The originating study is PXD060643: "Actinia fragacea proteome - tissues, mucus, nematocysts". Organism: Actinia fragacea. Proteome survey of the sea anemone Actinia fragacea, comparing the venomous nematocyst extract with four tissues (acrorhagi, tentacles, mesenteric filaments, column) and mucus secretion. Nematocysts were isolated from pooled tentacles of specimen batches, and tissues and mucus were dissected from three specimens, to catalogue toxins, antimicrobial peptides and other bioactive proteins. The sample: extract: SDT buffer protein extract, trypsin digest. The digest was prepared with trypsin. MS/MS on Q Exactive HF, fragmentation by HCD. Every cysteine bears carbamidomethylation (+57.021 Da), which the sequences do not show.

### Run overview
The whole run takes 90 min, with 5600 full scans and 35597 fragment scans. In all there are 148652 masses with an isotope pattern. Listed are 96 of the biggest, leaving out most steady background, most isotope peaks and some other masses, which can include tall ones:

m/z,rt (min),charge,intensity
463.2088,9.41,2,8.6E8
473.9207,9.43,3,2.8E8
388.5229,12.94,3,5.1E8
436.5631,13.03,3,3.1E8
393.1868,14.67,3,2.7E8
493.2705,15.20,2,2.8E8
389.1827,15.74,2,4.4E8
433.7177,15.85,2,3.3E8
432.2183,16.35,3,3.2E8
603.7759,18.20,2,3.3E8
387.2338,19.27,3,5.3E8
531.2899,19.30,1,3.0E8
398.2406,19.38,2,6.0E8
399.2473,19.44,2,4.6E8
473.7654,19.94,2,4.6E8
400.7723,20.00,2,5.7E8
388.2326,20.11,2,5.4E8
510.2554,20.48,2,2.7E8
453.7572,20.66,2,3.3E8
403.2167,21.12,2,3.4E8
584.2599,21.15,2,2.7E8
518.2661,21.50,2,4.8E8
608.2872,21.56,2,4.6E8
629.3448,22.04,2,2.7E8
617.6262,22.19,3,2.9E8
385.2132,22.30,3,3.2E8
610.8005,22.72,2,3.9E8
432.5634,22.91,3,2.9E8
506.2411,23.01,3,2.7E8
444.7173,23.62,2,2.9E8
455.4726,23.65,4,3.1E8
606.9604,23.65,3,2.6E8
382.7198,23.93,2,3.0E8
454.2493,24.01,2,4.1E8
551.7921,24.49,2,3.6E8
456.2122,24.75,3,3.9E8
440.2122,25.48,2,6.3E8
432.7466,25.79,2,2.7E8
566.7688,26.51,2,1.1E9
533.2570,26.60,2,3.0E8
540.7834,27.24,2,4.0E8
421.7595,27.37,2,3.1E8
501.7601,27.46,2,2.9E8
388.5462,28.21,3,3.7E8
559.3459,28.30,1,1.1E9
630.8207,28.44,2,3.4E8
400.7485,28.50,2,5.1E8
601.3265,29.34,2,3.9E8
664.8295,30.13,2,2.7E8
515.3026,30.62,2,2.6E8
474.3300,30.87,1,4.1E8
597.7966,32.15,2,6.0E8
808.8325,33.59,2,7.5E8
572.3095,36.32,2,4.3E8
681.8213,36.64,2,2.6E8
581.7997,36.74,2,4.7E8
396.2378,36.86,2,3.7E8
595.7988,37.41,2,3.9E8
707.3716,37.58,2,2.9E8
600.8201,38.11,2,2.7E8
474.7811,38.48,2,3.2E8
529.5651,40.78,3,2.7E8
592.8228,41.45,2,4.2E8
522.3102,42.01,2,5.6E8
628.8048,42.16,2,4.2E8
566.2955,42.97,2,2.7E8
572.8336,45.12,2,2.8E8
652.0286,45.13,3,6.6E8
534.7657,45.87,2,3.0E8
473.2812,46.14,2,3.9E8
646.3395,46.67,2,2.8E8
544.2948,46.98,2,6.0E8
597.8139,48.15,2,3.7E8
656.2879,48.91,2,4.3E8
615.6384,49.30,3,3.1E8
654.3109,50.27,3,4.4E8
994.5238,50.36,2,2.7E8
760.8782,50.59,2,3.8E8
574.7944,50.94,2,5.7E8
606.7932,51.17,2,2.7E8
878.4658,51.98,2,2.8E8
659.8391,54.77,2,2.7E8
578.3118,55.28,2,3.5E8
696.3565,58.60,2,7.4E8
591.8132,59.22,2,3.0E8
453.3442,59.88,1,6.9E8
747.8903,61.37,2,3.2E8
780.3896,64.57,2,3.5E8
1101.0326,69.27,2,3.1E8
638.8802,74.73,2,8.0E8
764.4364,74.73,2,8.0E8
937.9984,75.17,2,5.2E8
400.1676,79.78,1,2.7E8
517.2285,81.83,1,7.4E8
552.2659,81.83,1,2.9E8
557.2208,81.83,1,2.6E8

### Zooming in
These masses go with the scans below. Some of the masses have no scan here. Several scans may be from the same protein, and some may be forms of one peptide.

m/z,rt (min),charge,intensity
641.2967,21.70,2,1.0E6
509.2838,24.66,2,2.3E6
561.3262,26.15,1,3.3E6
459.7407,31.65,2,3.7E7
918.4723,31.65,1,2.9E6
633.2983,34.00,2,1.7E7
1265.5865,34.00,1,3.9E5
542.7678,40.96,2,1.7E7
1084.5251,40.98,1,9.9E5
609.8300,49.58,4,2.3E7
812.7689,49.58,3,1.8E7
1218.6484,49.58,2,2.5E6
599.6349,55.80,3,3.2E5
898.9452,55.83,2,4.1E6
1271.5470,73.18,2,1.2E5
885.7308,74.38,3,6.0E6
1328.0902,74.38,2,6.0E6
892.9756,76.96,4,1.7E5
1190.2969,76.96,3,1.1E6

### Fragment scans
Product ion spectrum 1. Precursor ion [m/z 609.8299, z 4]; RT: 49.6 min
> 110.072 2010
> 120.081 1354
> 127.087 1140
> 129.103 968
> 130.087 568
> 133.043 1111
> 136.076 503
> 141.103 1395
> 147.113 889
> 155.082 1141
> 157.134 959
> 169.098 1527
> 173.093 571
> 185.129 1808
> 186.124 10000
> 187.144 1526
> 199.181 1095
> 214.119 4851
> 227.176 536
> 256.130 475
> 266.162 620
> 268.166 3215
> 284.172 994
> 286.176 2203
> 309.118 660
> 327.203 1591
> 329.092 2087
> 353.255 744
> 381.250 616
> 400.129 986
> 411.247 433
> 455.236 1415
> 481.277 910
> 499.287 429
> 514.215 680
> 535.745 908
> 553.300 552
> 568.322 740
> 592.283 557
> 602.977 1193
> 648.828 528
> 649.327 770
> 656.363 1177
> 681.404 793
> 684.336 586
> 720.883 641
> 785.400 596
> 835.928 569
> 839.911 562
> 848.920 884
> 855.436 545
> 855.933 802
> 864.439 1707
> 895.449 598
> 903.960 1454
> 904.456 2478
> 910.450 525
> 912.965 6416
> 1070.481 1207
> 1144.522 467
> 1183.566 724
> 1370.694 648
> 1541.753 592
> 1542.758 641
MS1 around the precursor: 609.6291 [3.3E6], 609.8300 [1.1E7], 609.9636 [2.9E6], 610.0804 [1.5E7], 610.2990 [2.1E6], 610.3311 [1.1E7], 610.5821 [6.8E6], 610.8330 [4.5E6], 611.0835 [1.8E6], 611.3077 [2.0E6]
Top hit: NVIATIPGSE[+14.0157]EPDRYVLIGNHK
P(correct): 75%
Runners-up: something unlisted (25%)
Source protein: Aminopeptidase NAALADL1-like (LOC116297040, A0A6P8HXE0, Actinia tenebrosa), if the peptide is right
Fragment assignments: 186.124 a2+, 912.965 y16++, 214.119 b2+, 268.166 internal IPG, 904.456 y16-NH3++, 286.176 internal IAT, 110.072 H immonium, 185.129 internal IA, 864.439 y15++, 327.203 b3+, 903.960 y16-H2O++, 455.236 y4+, 656.363 y11++, 155.082 internal PG, 127.087 internal PG-CO, 199.181 internal LI-CO, 284.172 y2+, 129.103 y1-H2O+, 157.134 internal IA-CO, 481.277 b5-H2O+, 147.113 y1+, 855.933 y15-NH3++, 681.404 y6+, 568.322 y5+, 514.215 internal PGSE[+14.0157]E, 720.883 y12++, 266.162 y2-H2O+, 173.093 internal AT, 835.928 y14++, 130.087 y1-NH3+, 855.436 y15-H2O++, 227.176 internal LI, 136.076 Y immonium, 499.287 b5+

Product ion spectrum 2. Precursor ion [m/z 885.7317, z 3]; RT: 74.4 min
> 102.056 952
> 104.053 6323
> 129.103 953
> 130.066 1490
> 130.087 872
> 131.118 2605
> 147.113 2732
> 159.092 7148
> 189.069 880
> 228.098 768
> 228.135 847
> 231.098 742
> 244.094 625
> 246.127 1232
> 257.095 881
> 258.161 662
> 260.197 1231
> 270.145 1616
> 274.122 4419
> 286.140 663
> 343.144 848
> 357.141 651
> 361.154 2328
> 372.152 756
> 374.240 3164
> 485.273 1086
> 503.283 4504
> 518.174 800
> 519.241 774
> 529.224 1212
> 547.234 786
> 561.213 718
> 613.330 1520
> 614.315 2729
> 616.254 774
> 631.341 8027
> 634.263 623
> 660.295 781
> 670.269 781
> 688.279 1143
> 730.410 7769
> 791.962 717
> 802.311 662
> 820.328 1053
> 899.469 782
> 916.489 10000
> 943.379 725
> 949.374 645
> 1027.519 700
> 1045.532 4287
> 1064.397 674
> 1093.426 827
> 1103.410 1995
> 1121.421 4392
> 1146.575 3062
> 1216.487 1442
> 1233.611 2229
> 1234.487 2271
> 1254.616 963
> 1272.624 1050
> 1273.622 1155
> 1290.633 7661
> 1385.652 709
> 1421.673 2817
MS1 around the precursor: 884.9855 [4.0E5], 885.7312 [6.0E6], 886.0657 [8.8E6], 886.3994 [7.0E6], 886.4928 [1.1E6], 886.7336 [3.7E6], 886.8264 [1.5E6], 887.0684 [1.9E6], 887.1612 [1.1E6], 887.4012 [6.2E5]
Top hit: LCSWSGEEDGLMGSTEWVQENLK
P(correct): 99%
Source protein: Aminopeptidase NAALADL1-like (LOC116297040, A0A6P8HXE0, Actinia tenebrosa)
Fragment assignments: 916.489 y7+, 631.341 y5+, 730.410 y6+, 1290.633 y11+, 159.092 W immonium, 104.053 M immonium, 503.283 y4+, 274.122 b2+, 1121.421 b10+, 1045.532 y8+, 374.240 y3+, 1146.575 y9+, 1421.673 y12+, 147.113 y1+, 614.315 y5-NH3+, 361.154 b3+, 1233.611 y10+, 1103.410 b10-H2O+, 613.330 y5-H2O+, 1216.487 b11-H2O+, 246.127 a2+, 260.197 y2+, 529.224 b4-H2O+, 1273.622 y11-H2O+ 13C, 485.273 y4-H2O+, 820.328 b7+, 1272.624 y11-H2O+, 129.103 y1-H2O+, 102.056 E immonium, 189.069 internal MG, 130.087 y1-NH3+, 343.144 b3-H2O+, 228.135 internal VQ, 1093.426 a10+, 547.234 b4+, 899.469 y7-NH3+, 519.241 a4+, 616.254 b5-H2O+, 372.152 internal QEN, 231.098 internal TE, 1027.519 y8-H2O+, 1064.397 b9+, 286.140 internal DGL, 949.374 b8+, 244.094 internal EN, 634.263 b5+

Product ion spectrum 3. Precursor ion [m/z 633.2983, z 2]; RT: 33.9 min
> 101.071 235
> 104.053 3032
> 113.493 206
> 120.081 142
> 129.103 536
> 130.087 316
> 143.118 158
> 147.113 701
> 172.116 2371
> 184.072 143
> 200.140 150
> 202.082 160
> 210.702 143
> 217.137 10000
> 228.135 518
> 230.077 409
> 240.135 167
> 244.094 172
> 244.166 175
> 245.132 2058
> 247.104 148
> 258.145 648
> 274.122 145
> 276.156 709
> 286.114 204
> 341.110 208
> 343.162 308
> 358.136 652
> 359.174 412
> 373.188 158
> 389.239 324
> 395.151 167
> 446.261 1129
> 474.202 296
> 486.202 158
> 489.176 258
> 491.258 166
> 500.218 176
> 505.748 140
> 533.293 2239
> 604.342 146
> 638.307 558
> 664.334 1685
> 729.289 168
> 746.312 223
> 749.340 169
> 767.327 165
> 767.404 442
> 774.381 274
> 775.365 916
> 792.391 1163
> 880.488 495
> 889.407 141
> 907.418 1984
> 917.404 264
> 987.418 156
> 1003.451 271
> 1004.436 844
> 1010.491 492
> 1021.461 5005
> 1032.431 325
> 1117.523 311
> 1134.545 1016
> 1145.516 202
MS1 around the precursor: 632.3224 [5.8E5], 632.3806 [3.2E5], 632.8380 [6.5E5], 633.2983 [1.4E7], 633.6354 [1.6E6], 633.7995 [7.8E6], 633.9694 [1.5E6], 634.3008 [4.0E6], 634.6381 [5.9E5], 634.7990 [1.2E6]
Top hit: MLNDQMSGLEK
P(correct): 99%
Source protein: Aminopeptidase NAALADL1-like (LOC116297040, A0A6P8HXE0, Actinia tenebrosa)
Fragment assignments: 217.137 a2+, 1021.461 y9+, 104.053 M immonium, 533.293 y5+, 245.132 b2+, 907.418 y8+, 664.334 y6+, 792.391 y7+, 446.261 y4+, 1134.545 y10+, 775.365 y7-NH3+, 1004.436 y9-NH3+, 276.156 y2+, 147.113 y1+, 358.136 internal NDQ, 258.145 y2-H2O+, 129.103 y1-H2O+, 228.135 internal LN, 359.174 b3+, 230.077 internal ND, 389.239 y3+, 130.087 y1-NH3+, 1117.523 y10-NH3+, 343.162 internal LND, 474.202 b4+, 774.381 y7-H2O+, 1003.451 y9-H2O+, 489.176 internal NDQM, 101.071 Q immonium, 244.094 internal DQ, 202.082 internal ND-CO, 200.140 internal LN-CO, 889.407 y8-H2O+

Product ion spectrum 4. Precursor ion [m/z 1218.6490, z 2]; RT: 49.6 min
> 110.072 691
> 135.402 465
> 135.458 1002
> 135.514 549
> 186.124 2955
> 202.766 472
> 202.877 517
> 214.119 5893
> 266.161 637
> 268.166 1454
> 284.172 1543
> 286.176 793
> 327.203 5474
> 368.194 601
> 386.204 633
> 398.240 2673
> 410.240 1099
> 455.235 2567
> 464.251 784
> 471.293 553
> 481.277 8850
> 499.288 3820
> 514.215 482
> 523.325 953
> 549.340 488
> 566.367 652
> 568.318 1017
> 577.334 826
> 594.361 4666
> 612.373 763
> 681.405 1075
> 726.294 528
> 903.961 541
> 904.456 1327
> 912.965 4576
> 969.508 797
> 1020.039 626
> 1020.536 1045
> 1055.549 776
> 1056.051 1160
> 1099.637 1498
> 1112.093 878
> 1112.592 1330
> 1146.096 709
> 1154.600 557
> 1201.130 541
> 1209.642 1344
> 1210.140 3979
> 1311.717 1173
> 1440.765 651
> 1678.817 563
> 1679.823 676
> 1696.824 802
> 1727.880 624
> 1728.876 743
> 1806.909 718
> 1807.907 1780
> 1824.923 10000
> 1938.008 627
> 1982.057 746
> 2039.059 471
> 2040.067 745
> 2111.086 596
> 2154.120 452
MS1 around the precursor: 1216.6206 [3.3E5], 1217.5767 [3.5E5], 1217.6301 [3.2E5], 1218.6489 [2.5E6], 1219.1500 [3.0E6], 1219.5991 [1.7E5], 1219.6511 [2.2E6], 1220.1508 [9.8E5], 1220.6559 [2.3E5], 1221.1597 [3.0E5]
Top hit: NVIATIPGSE[+14.0157]EPDRYVLIGNHK
P(correct): 75%
Runners-up: NVIATIPGSEE[+14.0157]PDRYVLIGNHK (10%); something unlisted (15%)
Positional isomers that this scan does not fully resolve.
Source protein: Aminopeptidase NAALADL1-like (LOC116297040, A0A6P8HXE0, Actinia tenebrosa)
Fragment assignments (best match): 1824.923 y16+, 481.277 b5-H2O+, 214.119 b2+, 327.203 b3+, 594.361 b6-H2O+, 912.965 y16++, 1210.140 parent-NH3++, 499.288 b5+, 186.124 a2+, 398.240 b4+, 455.235 y4+, 1807.907 y16-NH3+, 284.172 y2+, 1099.637 y9+, 268.166 internal IPG, 1209.642 parent-H2O++, 1112.592 y20++ 13C, 904.456 y16-NH3++, 1311.717 y11+, 1056.051 y19++ 13C, 681.405 y6+, 1020.536 b19++ 13C, 568.318 y5+, 1112.093 y20++, 969.508 y17++, 286.176 internal IAT, 1055.549 y19++, 612.373 b6+, 1982.057 b18+, 1728.876 y15+ 13C, 1806.909 y16-H2O+, 110.072 H immonium, 1440.765 y12+, 266.161 y2-H2O+, 1938.008 y17+, 1020.039 b19++, 1727.880 y15+, 471.293 a5+, 903.961 y16-H2O++, 514.215 internal PGSE[+14.0157]E

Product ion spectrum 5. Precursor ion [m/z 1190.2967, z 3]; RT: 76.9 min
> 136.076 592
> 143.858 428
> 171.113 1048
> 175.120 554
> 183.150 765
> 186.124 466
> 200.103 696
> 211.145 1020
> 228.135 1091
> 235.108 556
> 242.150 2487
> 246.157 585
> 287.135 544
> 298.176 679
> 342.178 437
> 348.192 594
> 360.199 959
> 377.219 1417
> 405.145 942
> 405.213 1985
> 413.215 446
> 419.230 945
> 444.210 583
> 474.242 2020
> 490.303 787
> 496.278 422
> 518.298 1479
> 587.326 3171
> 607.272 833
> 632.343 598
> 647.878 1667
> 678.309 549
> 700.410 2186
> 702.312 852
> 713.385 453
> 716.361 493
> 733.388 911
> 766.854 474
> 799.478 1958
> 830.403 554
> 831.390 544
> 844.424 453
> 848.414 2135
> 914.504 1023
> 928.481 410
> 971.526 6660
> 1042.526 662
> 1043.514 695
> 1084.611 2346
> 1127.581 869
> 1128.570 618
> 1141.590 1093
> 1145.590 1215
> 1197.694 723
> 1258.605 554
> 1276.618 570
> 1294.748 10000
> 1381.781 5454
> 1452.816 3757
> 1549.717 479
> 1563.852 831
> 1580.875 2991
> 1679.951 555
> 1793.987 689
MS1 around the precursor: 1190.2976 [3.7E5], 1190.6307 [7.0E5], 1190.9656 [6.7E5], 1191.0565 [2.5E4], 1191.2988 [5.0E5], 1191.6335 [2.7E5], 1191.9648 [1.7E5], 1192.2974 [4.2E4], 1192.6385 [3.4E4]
Top hit: AVAYLNTDPSIMGTDLLNVQASPLLGDVILNNAR
P(correct): 99%
Source protein: Aminopeptidase NAALADL1-like (LOC116297040, A0A6P8HXE0, Actinia tenebrosa)
Fragment assignments: 1294.748 y12+, 971.526 y9+, 1381.781 y13+, 1452.816 y14+, 587.326 y5+, 1580.875 y15+, 242.150 b3+, 1084.611 y10+, 700.410 y6+, 848.414 b8+, 474.242 y4+, 405.213 b4+, 799.478 y7+, 647.878 y12++, 518.298 b5+, 377.219 a4+, 1145.590 b11+, 228.135 internal LN, 171.113 b2+, 914.504 y8+, 211.145 internal PL, 360.199 y3+, 405.145 internal MGTD, 733.388 b7+, 1127.581 b11-H2O+, 1563.852 y15-NH3+, 490.303 a5+, 183.150 internal PL-CO, 1197.694 y11+, 200.103 internal QA, 1793.987 y17+, 298.176 internal PSI, 632.343 b6+, 348.192 internal AYL, 136.076 Y immonium, 246.157 y2+, 444.210 internal LNTD, 1276.618 b12+, 235.108 internal AY, 1679.951 y16+, 175.120 y1+, 830.403 b8-H2O+, 1258.605 b12-H2O+, 831.390 b8-NH3+, 287.135 internal QAS, 716.361 b7-NH3+, 1549.717 b15+, 413.215 internal NVQA, 342.178 internal NVQ, 496.278 internal PLLGD

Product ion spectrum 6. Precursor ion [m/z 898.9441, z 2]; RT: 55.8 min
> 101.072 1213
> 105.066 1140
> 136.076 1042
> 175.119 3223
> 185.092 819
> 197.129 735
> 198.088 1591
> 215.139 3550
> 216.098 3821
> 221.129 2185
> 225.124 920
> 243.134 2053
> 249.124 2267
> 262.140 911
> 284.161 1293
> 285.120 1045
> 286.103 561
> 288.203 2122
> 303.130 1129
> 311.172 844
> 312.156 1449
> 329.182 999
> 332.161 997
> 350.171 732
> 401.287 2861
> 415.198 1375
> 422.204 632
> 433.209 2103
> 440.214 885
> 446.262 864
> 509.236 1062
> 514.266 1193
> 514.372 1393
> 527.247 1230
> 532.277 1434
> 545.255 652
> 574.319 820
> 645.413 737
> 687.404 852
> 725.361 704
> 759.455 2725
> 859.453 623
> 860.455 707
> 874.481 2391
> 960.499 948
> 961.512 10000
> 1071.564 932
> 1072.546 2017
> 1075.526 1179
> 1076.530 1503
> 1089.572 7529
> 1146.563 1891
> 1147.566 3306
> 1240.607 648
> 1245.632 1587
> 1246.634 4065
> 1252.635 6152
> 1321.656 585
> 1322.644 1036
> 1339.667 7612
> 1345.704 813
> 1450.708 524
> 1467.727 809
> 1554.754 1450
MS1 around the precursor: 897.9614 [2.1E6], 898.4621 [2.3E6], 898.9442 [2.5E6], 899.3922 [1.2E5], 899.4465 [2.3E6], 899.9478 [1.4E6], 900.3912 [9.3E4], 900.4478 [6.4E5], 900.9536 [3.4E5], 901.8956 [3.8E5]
Top hit: ELSQSYQSDNMLLIR
P(correct): 99%
Source protein: Aminopeptidase NAALADL1-like (LOC116297040, A0A6P8HXE0, Actinia tenebrosa)
Fragment assignments: 961.512 y8+, 1339.667 y11+, 1089.572 y9+, 1252.635 y10+, 216.098 internal SQ, 215.139 a2+, 175.119 y1+, 401.287 y3+, 759.455 y6+, 874.481 y7+, 288.203 y2+, 243.134 b2+, 1072.546 y9-NH3+, 198.088 internal SQ-H2O, 1554.754 y13+, 312.156 b3-H2O+, 514.372 y4+, 527.247 b5-H2O+, 101.072 Q immonium, 303.130 internal SQS, 285.120 internal SQS-H2O, 136.076 Y immonium, 1322.644 y11-NH3+, 329.182 internal LSQ, 1071.564 y9-H2O+, 225.124 b2-H2O+, 440.214 b4-H2O+, 311.172 internal LSQ-H2O, 1467.727 y12+, 645.413 y5+, 725.361 y12-H2O++, 545.255 b5+, 1321.656 y11-H2O+, 1450.708 y12-NH3+
Likely co-fragmented peptide: TFTTVVADTGDIQAIDK/2 at m/z 897.96, with 249.124 b2+, 262.140 y2+, 350.171 b3+, 446.262 y4+, 574.319 y5+, 687.404 y6+, 859.453 y8+, 960.499 y9+, 1075.526 y10+, 1146.563 y11+, 1245.632 y12+

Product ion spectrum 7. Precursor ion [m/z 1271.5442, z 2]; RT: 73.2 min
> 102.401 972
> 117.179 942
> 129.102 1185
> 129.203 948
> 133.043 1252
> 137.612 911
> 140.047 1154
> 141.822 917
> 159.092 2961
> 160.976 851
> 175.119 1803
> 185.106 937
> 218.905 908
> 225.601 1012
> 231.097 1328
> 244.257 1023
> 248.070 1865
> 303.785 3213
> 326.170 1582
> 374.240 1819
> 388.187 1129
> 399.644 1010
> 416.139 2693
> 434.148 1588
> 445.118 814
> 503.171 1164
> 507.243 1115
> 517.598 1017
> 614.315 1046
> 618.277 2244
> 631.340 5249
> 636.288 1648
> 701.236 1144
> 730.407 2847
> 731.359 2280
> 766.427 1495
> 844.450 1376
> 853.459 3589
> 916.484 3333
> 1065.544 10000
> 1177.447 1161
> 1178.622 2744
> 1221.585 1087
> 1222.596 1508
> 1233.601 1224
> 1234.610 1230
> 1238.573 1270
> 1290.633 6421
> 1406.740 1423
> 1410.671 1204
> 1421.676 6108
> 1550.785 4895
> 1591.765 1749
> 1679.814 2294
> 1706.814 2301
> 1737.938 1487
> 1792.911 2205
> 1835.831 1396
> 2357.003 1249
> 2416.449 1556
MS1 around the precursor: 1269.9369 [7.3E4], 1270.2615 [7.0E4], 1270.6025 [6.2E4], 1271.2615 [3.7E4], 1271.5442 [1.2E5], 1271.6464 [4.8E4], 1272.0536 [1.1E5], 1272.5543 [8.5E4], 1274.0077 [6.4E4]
Against scan 2, this peptide measures about 113.10 Da lighter. Recurring here: scan 2's y3+, y5+, y6+, y7+, y10+, y11+ and y12+.
Top hit: CSWSGEEDGLMGSTEWVQENLK
P(correct): 99%
Source protein: Aminopeptidase NAALADL1-like (LOC116297040, A0A6P8HXE0, Actinia tenebrosa)
Fragment assignments: 1290.633 y11+, 1421.676 y12+, 631.340 y5+, 916.484 y7+, 159.092 W immonium, 730.407 y6+, 416.139 b3-H2O+, 1706.814 y15+, 248.070 b2+, 374.240 y3+, 1591.765 y14+, 434.148 b3+, 1835.831 y16+, 133.043 a1+, 1234.610 y10+ 13C, 1233.601 y10+, 129.102 y1-H2O+, 503.171 b4-H2O+, 614.315 y5-NH3+

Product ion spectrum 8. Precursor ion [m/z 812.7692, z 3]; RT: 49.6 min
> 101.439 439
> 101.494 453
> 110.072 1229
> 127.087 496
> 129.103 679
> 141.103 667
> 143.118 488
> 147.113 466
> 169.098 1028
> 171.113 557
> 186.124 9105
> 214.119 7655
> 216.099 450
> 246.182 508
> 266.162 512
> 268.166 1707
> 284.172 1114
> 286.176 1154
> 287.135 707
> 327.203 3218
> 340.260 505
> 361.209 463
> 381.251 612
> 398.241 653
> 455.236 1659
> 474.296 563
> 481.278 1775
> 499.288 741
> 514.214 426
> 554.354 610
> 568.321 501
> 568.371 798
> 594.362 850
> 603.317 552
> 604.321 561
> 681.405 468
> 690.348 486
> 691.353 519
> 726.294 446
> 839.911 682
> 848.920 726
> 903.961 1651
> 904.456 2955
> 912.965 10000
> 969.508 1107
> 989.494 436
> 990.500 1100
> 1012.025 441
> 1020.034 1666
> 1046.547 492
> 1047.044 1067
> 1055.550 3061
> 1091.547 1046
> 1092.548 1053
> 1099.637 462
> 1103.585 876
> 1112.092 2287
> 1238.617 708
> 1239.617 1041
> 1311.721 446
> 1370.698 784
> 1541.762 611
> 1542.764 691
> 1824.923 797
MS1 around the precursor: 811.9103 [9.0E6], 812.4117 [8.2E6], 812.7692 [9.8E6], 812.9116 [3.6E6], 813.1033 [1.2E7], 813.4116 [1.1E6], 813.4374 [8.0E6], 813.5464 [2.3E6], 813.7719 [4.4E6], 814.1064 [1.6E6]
Top hit: NVIATIPGSE[+14.0157]EPDRYVLIGNHK
P(correct): 40%
Runners-up: NVIATIPGSEE[+14.0157]PDRYVLIGNHK (40%); something unlisted (20%)
Positional isomers that this scan does not fully resolve.
Source protein: Aminopeptidase NAALADL1-like (LOC116297040, A0A6P8HXE0, Actinia tenebrosa), if the peptide is right
Fragment assignments (best match): 912.965 y16++, 186.124 a2+, 214.119 b2+, 327.203 b3+, 1055.550 y19++, 904.456 y16-NH3++, 1112.092 y20++, 481.278 b5-H2O+, 268.166 internal IPG, 455.236 y4+, 903.961 y16-H2O++, 110.072 H immonium, 286.176 internal IAT, 284.172 y2+, 969.508 y17++, 1047.044 y19-NH3++, 1103.585 y20-NH3++, 594.362 b6-H2O+, 1824.923 y16+, 499.288 b5+, 129.103 y1-H2O+, 398.241 b4+, 171.113 internal IG, 266.162 y2-H2O+, 568.321 y5+, 1046.547 y19-H2O++, 143.118 internal IG-CO, 681.405 y6+, 147.113 y1+, 1099.637 y9+, 1311.721 y11+, 514.214 internal PGSE[+14.0157]E

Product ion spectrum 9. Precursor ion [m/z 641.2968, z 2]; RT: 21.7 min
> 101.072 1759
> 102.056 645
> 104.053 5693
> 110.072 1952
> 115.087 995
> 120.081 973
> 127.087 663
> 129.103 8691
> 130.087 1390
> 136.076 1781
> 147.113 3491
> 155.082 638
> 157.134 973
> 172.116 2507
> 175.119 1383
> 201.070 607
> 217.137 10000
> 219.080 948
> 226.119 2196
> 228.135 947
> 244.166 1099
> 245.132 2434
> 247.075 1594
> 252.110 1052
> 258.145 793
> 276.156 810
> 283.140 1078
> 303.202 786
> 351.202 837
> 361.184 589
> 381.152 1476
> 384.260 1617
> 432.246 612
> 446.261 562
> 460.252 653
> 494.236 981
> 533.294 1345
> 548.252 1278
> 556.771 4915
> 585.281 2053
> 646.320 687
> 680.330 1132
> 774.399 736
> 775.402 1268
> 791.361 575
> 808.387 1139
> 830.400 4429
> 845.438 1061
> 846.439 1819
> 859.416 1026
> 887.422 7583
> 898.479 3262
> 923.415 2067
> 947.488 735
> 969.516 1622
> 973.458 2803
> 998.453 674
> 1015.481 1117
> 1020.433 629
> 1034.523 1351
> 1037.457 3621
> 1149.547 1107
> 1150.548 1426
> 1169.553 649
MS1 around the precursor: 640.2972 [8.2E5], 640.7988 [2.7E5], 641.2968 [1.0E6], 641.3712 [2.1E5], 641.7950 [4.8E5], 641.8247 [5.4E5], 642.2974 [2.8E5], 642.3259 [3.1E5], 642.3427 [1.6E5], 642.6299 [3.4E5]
Compared with scan 3, this peptide measures about 16.00 Da heavier. Shared peaks include scan 3's b2+, y1+, y2+, y4+ and y5+. Moved by the same mass: scan 3's y6+ to 680.330, y7+ to 808.387, y8+ to 923.415, y9+ to 1037.457, y10+ to 1150.548.
Top hit: MLNDQM[+15.9949]SGLEK
P(correct): 99%
Source protein: Aminopeptidase NAALADL1-like (LOC116297040, A0A6P8HXE0, Actinia tenebrosa)
Fragment assignments: 217.137 a2+, 129.103 y1-H2O+, 104.053 M immonium, 1037.457 y9+, 147.113 y1+, 973.458 y9-CH4SO+, 245.132 b2+, 923.415 y8+, 101.072 Q immonium, 1150.548 y10+, 130.087 y1-NH3+, 533.294 y5+, 808.387 y7+, 680.330 y6+, 859.416 y8-CH4SO+, 276.156 y2+, 258.145 y2-H2O+, 102.056 E immonium, 1020.433 y9-NH3+, 791.361 y7-NH3+, 446.261 y4+
Likely co-fragmented peptide: IGPQGPSGEVGER/2 at m/z 641.82, with 175.119 y1+, 361.184 y3+, 460.252 y4+, 646.320 y6+, 830.400 y8+, 887.422 y9+, 1015.481 y10+, 1169.553 y12+

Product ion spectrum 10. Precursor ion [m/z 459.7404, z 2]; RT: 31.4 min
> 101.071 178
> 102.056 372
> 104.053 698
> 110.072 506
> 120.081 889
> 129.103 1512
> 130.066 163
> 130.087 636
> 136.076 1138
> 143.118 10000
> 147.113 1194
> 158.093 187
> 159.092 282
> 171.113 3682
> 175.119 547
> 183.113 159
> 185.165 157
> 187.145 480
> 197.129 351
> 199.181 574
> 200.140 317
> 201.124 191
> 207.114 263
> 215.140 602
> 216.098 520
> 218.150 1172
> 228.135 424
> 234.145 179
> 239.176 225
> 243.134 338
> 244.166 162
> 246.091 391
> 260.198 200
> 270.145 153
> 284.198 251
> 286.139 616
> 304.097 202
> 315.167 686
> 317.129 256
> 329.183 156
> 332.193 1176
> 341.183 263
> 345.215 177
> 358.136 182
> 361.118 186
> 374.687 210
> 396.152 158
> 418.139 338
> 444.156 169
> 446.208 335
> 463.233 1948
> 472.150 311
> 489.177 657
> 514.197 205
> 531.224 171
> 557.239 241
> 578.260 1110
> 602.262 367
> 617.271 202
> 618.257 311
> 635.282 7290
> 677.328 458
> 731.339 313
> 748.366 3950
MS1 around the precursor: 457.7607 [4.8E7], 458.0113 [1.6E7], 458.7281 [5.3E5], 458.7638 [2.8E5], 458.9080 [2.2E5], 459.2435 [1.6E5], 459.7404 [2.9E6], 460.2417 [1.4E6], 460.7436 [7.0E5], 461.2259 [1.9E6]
Top hit: GLLGDMNAK
P(correct): 99%
Source protein: Aminopeptidase NAALADL1-like (LOC116297040, A0A6P8HXE0, Actinia tenebrosa)
Fragment assignments: 143.118 a2+, 635.282 y6+, 748.366 y7+, 171.113 b2+, 463.233 y4+, 129.103 y1-H2O+, 147.113 y1+, 332.193 y3+, 218.150 y2+, 578.260 y5+, 104.053 M immonium, 315.167 y3-NH3+, 130.087 y1-NH3+, 286.139 internal LGD, 246.091 internal MN, 418.139 internal GDMN, 446.208 y4-NH3+, 200.140 y2-H2O+, 731.339 y7-NH3+, 618.257 y6-NH3+, 317.129 internal MNA, 284.198 b3+, 374.687 y7++, 304.097 internal GDM, 617.271 y6-H2O+, 201.124 y2-NH3+, 361.118 internal DMN

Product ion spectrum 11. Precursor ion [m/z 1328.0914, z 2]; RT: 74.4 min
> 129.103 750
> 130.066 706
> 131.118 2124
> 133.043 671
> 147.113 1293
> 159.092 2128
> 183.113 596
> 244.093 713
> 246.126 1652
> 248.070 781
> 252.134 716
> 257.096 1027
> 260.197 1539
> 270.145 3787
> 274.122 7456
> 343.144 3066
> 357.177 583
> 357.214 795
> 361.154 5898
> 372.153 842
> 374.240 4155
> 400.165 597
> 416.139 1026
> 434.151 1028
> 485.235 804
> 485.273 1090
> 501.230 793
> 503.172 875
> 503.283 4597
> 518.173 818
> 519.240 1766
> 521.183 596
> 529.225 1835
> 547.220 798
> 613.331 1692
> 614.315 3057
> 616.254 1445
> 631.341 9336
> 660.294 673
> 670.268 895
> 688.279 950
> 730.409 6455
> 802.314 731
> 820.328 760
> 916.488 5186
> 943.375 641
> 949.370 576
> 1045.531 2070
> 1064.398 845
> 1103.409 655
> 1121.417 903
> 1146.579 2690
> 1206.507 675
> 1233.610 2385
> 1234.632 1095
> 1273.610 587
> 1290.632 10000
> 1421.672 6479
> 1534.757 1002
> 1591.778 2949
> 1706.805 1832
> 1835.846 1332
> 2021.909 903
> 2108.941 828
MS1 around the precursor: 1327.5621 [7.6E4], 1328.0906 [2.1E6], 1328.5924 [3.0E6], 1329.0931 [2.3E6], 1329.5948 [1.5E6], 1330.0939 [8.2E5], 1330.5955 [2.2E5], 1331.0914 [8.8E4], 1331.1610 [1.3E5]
The same neutral mass as scan 2, at another charge and at about the same time. The peaks in common include scan 2's y5+, y6+, y7+, y8+, y9+, y10+, y11+ and y12+.
Top hit: LCSWSGEEDGLMGSTEWVQENLK
P(correct): 99%
Source protein: Aminopeptidase NAALADL1-like (LOC116297040, A0A6P8HXE0, Actinia tenebrosa)
Fragment assignments: 1290.632 y11+, 631.341 y5+, 274.122 b2+, 1421.672 y12+, 730.409 y6+, 361.154 b3+, 916.488 y7+, 503.283 y4+, 374.240 y3+, 343.144 b3-H2O+, 614.315 y5-NH3+, 1591.778 y14+, 1146.579 y9+, 1233.610 y10+, 159.092 W immonium, 1045.531 y8+, 529.225 b4-H2O+, 1706.805 y15+, 613.331 y5-H2O+, 246.126 a2+, 260.197 y2+, 616.254 b5-H2O+, 1835.846 y16+, 147.113 y1+, 485.273 y4-H2O+, 434.151 internal CSW, 416.139 internal CSW-H2O, 1534.757 y13+, 1121.417 b10+, 2021.909 y18+, 1064.398 b9+, 372.153 internal QEN, 2108.941 y19+, 485.235 internal QENL, 357.214 y3-NH3+, 248.070 internal CS, 820.328 b7+, 129.103 y1-H2O+, 802.314 b7-H2O+, 244.093 internal EN, 133.043 C(cam) immonium, 1103.409 b10-H2O+, 521.183 internal CSWS, 1273.610 y11-NH3+, 357.177 internal VQE, 949.370 b8+

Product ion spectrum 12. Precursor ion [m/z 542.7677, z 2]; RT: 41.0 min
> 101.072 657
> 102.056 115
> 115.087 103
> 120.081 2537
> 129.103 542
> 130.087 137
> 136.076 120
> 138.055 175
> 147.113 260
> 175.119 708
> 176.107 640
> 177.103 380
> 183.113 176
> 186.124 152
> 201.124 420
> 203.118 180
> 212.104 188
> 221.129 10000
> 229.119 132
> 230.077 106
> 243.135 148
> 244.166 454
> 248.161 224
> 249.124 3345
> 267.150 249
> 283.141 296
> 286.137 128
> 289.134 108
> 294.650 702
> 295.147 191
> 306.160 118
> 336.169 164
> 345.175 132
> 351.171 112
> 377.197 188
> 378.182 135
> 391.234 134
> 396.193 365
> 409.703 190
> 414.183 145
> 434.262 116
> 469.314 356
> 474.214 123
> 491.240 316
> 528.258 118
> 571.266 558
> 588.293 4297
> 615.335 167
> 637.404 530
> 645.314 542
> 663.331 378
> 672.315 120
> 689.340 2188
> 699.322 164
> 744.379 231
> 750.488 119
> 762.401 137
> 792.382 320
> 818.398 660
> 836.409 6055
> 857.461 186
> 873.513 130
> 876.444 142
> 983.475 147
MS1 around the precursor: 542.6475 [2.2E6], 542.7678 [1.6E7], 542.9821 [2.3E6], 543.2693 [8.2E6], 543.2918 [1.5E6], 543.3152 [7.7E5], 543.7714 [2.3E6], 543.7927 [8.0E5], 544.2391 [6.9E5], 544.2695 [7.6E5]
Top hit: TFFTPNAMR
P(correct): 99%
Source protein: Aminopeptidase NAALADL1-like (LOC116297040, A0A6P8HXE0, Actinia tenebrosa)
Fragment assignments: 221.129 a2+, 836.409 y7+, 588.293 y5+, 249.124 b2+, 120.081 F immonium, 689.340 y6+, 175.119 y1+, 294.650 y5++, 818.398 y7-H2O+, 571.266 y5-NH3+, 396.193 b3+, 491.240 y4+, 283.141 internal PNA, 267.150 internal FF-CO, 295.147 internal FF, 409.703 y7-H2O++, 212.104 internal PN, 377.197 y3+, 336.169 y6-H2O++, 983.475 y8+, 414.183 internal PNAM, 378.182 b3-H2O+, 345.175 y6++, 286.137 y5-NH3++, 474.214 y4-NH3+, 672.315 y6-NH3+, 306.160 y2+, 289.134 y2-NH3+

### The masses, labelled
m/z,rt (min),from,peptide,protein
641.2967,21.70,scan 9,MLNDQM[+15.9949]SGLEK,Aminopeptidase NAALADL1-like (A0A6P8HXE0)
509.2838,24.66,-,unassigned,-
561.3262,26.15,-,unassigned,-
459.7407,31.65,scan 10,GLLGDMNAK,Aminopeptidase NAALADL1-like (A0A6P8HXE0)
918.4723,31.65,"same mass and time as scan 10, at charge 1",GLLGDMNAK,Aminopeptidase NAALADL1-like (A0A6P8HXE0)
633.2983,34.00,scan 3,MLNDQMSGLEK,Aminopeptidase NAALADL1-like (A0A6P8HXE0)
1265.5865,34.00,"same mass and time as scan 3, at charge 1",MLNDQMSGLEK,Aminopeptidase NAALADL1-like (A0A6P8HXE0)
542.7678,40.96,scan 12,TFFTPNAMR,Aminopeptidase NAALADL1-like (A0A6P8HXE0)
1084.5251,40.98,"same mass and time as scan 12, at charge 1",TFFTPNAMR,Aminopeptidase NAALADL1-like (A0A6P8HXE0)
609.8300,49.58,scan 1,NVIATIPGSE[+14.0157]EPDRYVLIGNHK (uncertain),"Aminopeptidase NAALADL1-like (A0A6P8HXE0), if the peptide is right"
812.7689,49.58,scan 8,NVIATIPGSE[+14.0157]EPDRYVLIGNHK (only a guess),"Aminopeptidase NAALADL1-like (A0A6P8HXE0), if the peptide is right"
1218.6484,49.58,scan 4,NVIATIPGSE[+14.0157]EPDRYVLIGNHK (site uncertain),Aminopeptidase NAALADL1-like (A0A6P8HXE0)
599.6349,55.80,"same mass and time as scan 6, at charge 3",ELSQSYQSDNMLLIR,Aminopeptidase NAALADL1-like (A0A6P8HXE0)
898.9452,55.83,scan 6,ELSQSYQSDNMLLIR,Aminopeptidase NAALADL1-like (A0A6P8HXE0)
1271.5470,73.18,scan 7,CSWSGEEDGLMGSTEWVQENLK,Aminopeptidase NAALADL1-like (A0A6P8HXE0)
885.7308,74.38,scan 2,LCSWSGEEDGLMGSTEWVQENLK,Aminopeptidase NAALADL1-like (A0A6P8HXE0)
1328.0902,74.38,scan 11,LCSWSGEEDGLMGSTEWVQENLK,Aminopeptidase NAALADL1-like (A0A6P8HXE0)
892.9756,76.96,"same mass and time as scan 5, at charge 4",AVAYLNTDPSIMGTDLLNVQASPLLGDVILNNAR,Aminopeptidase NAALADL1-like (A0A6P8HXE0)
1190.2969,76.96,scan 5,AVAYLNTDPSIMGTDLLNVQASPLLGDVILNNAR,Aminopeptidase NAALADL1-like (A0A6P8HXE0)

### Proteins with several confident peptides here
- Scans 2, 3, 4, 5, 6, 7, 9, 10, 11 and 12: 8 peptides of Aminopeptidase NAALADL1-like (LOC116297040, A0A6P8HXE0, Actinia tenebrosa). These scans cover residues 331-352, 392-414, 420-453, 635-663 and 667-681 of its 727 residues. Scans 1 and 8 may belong here too.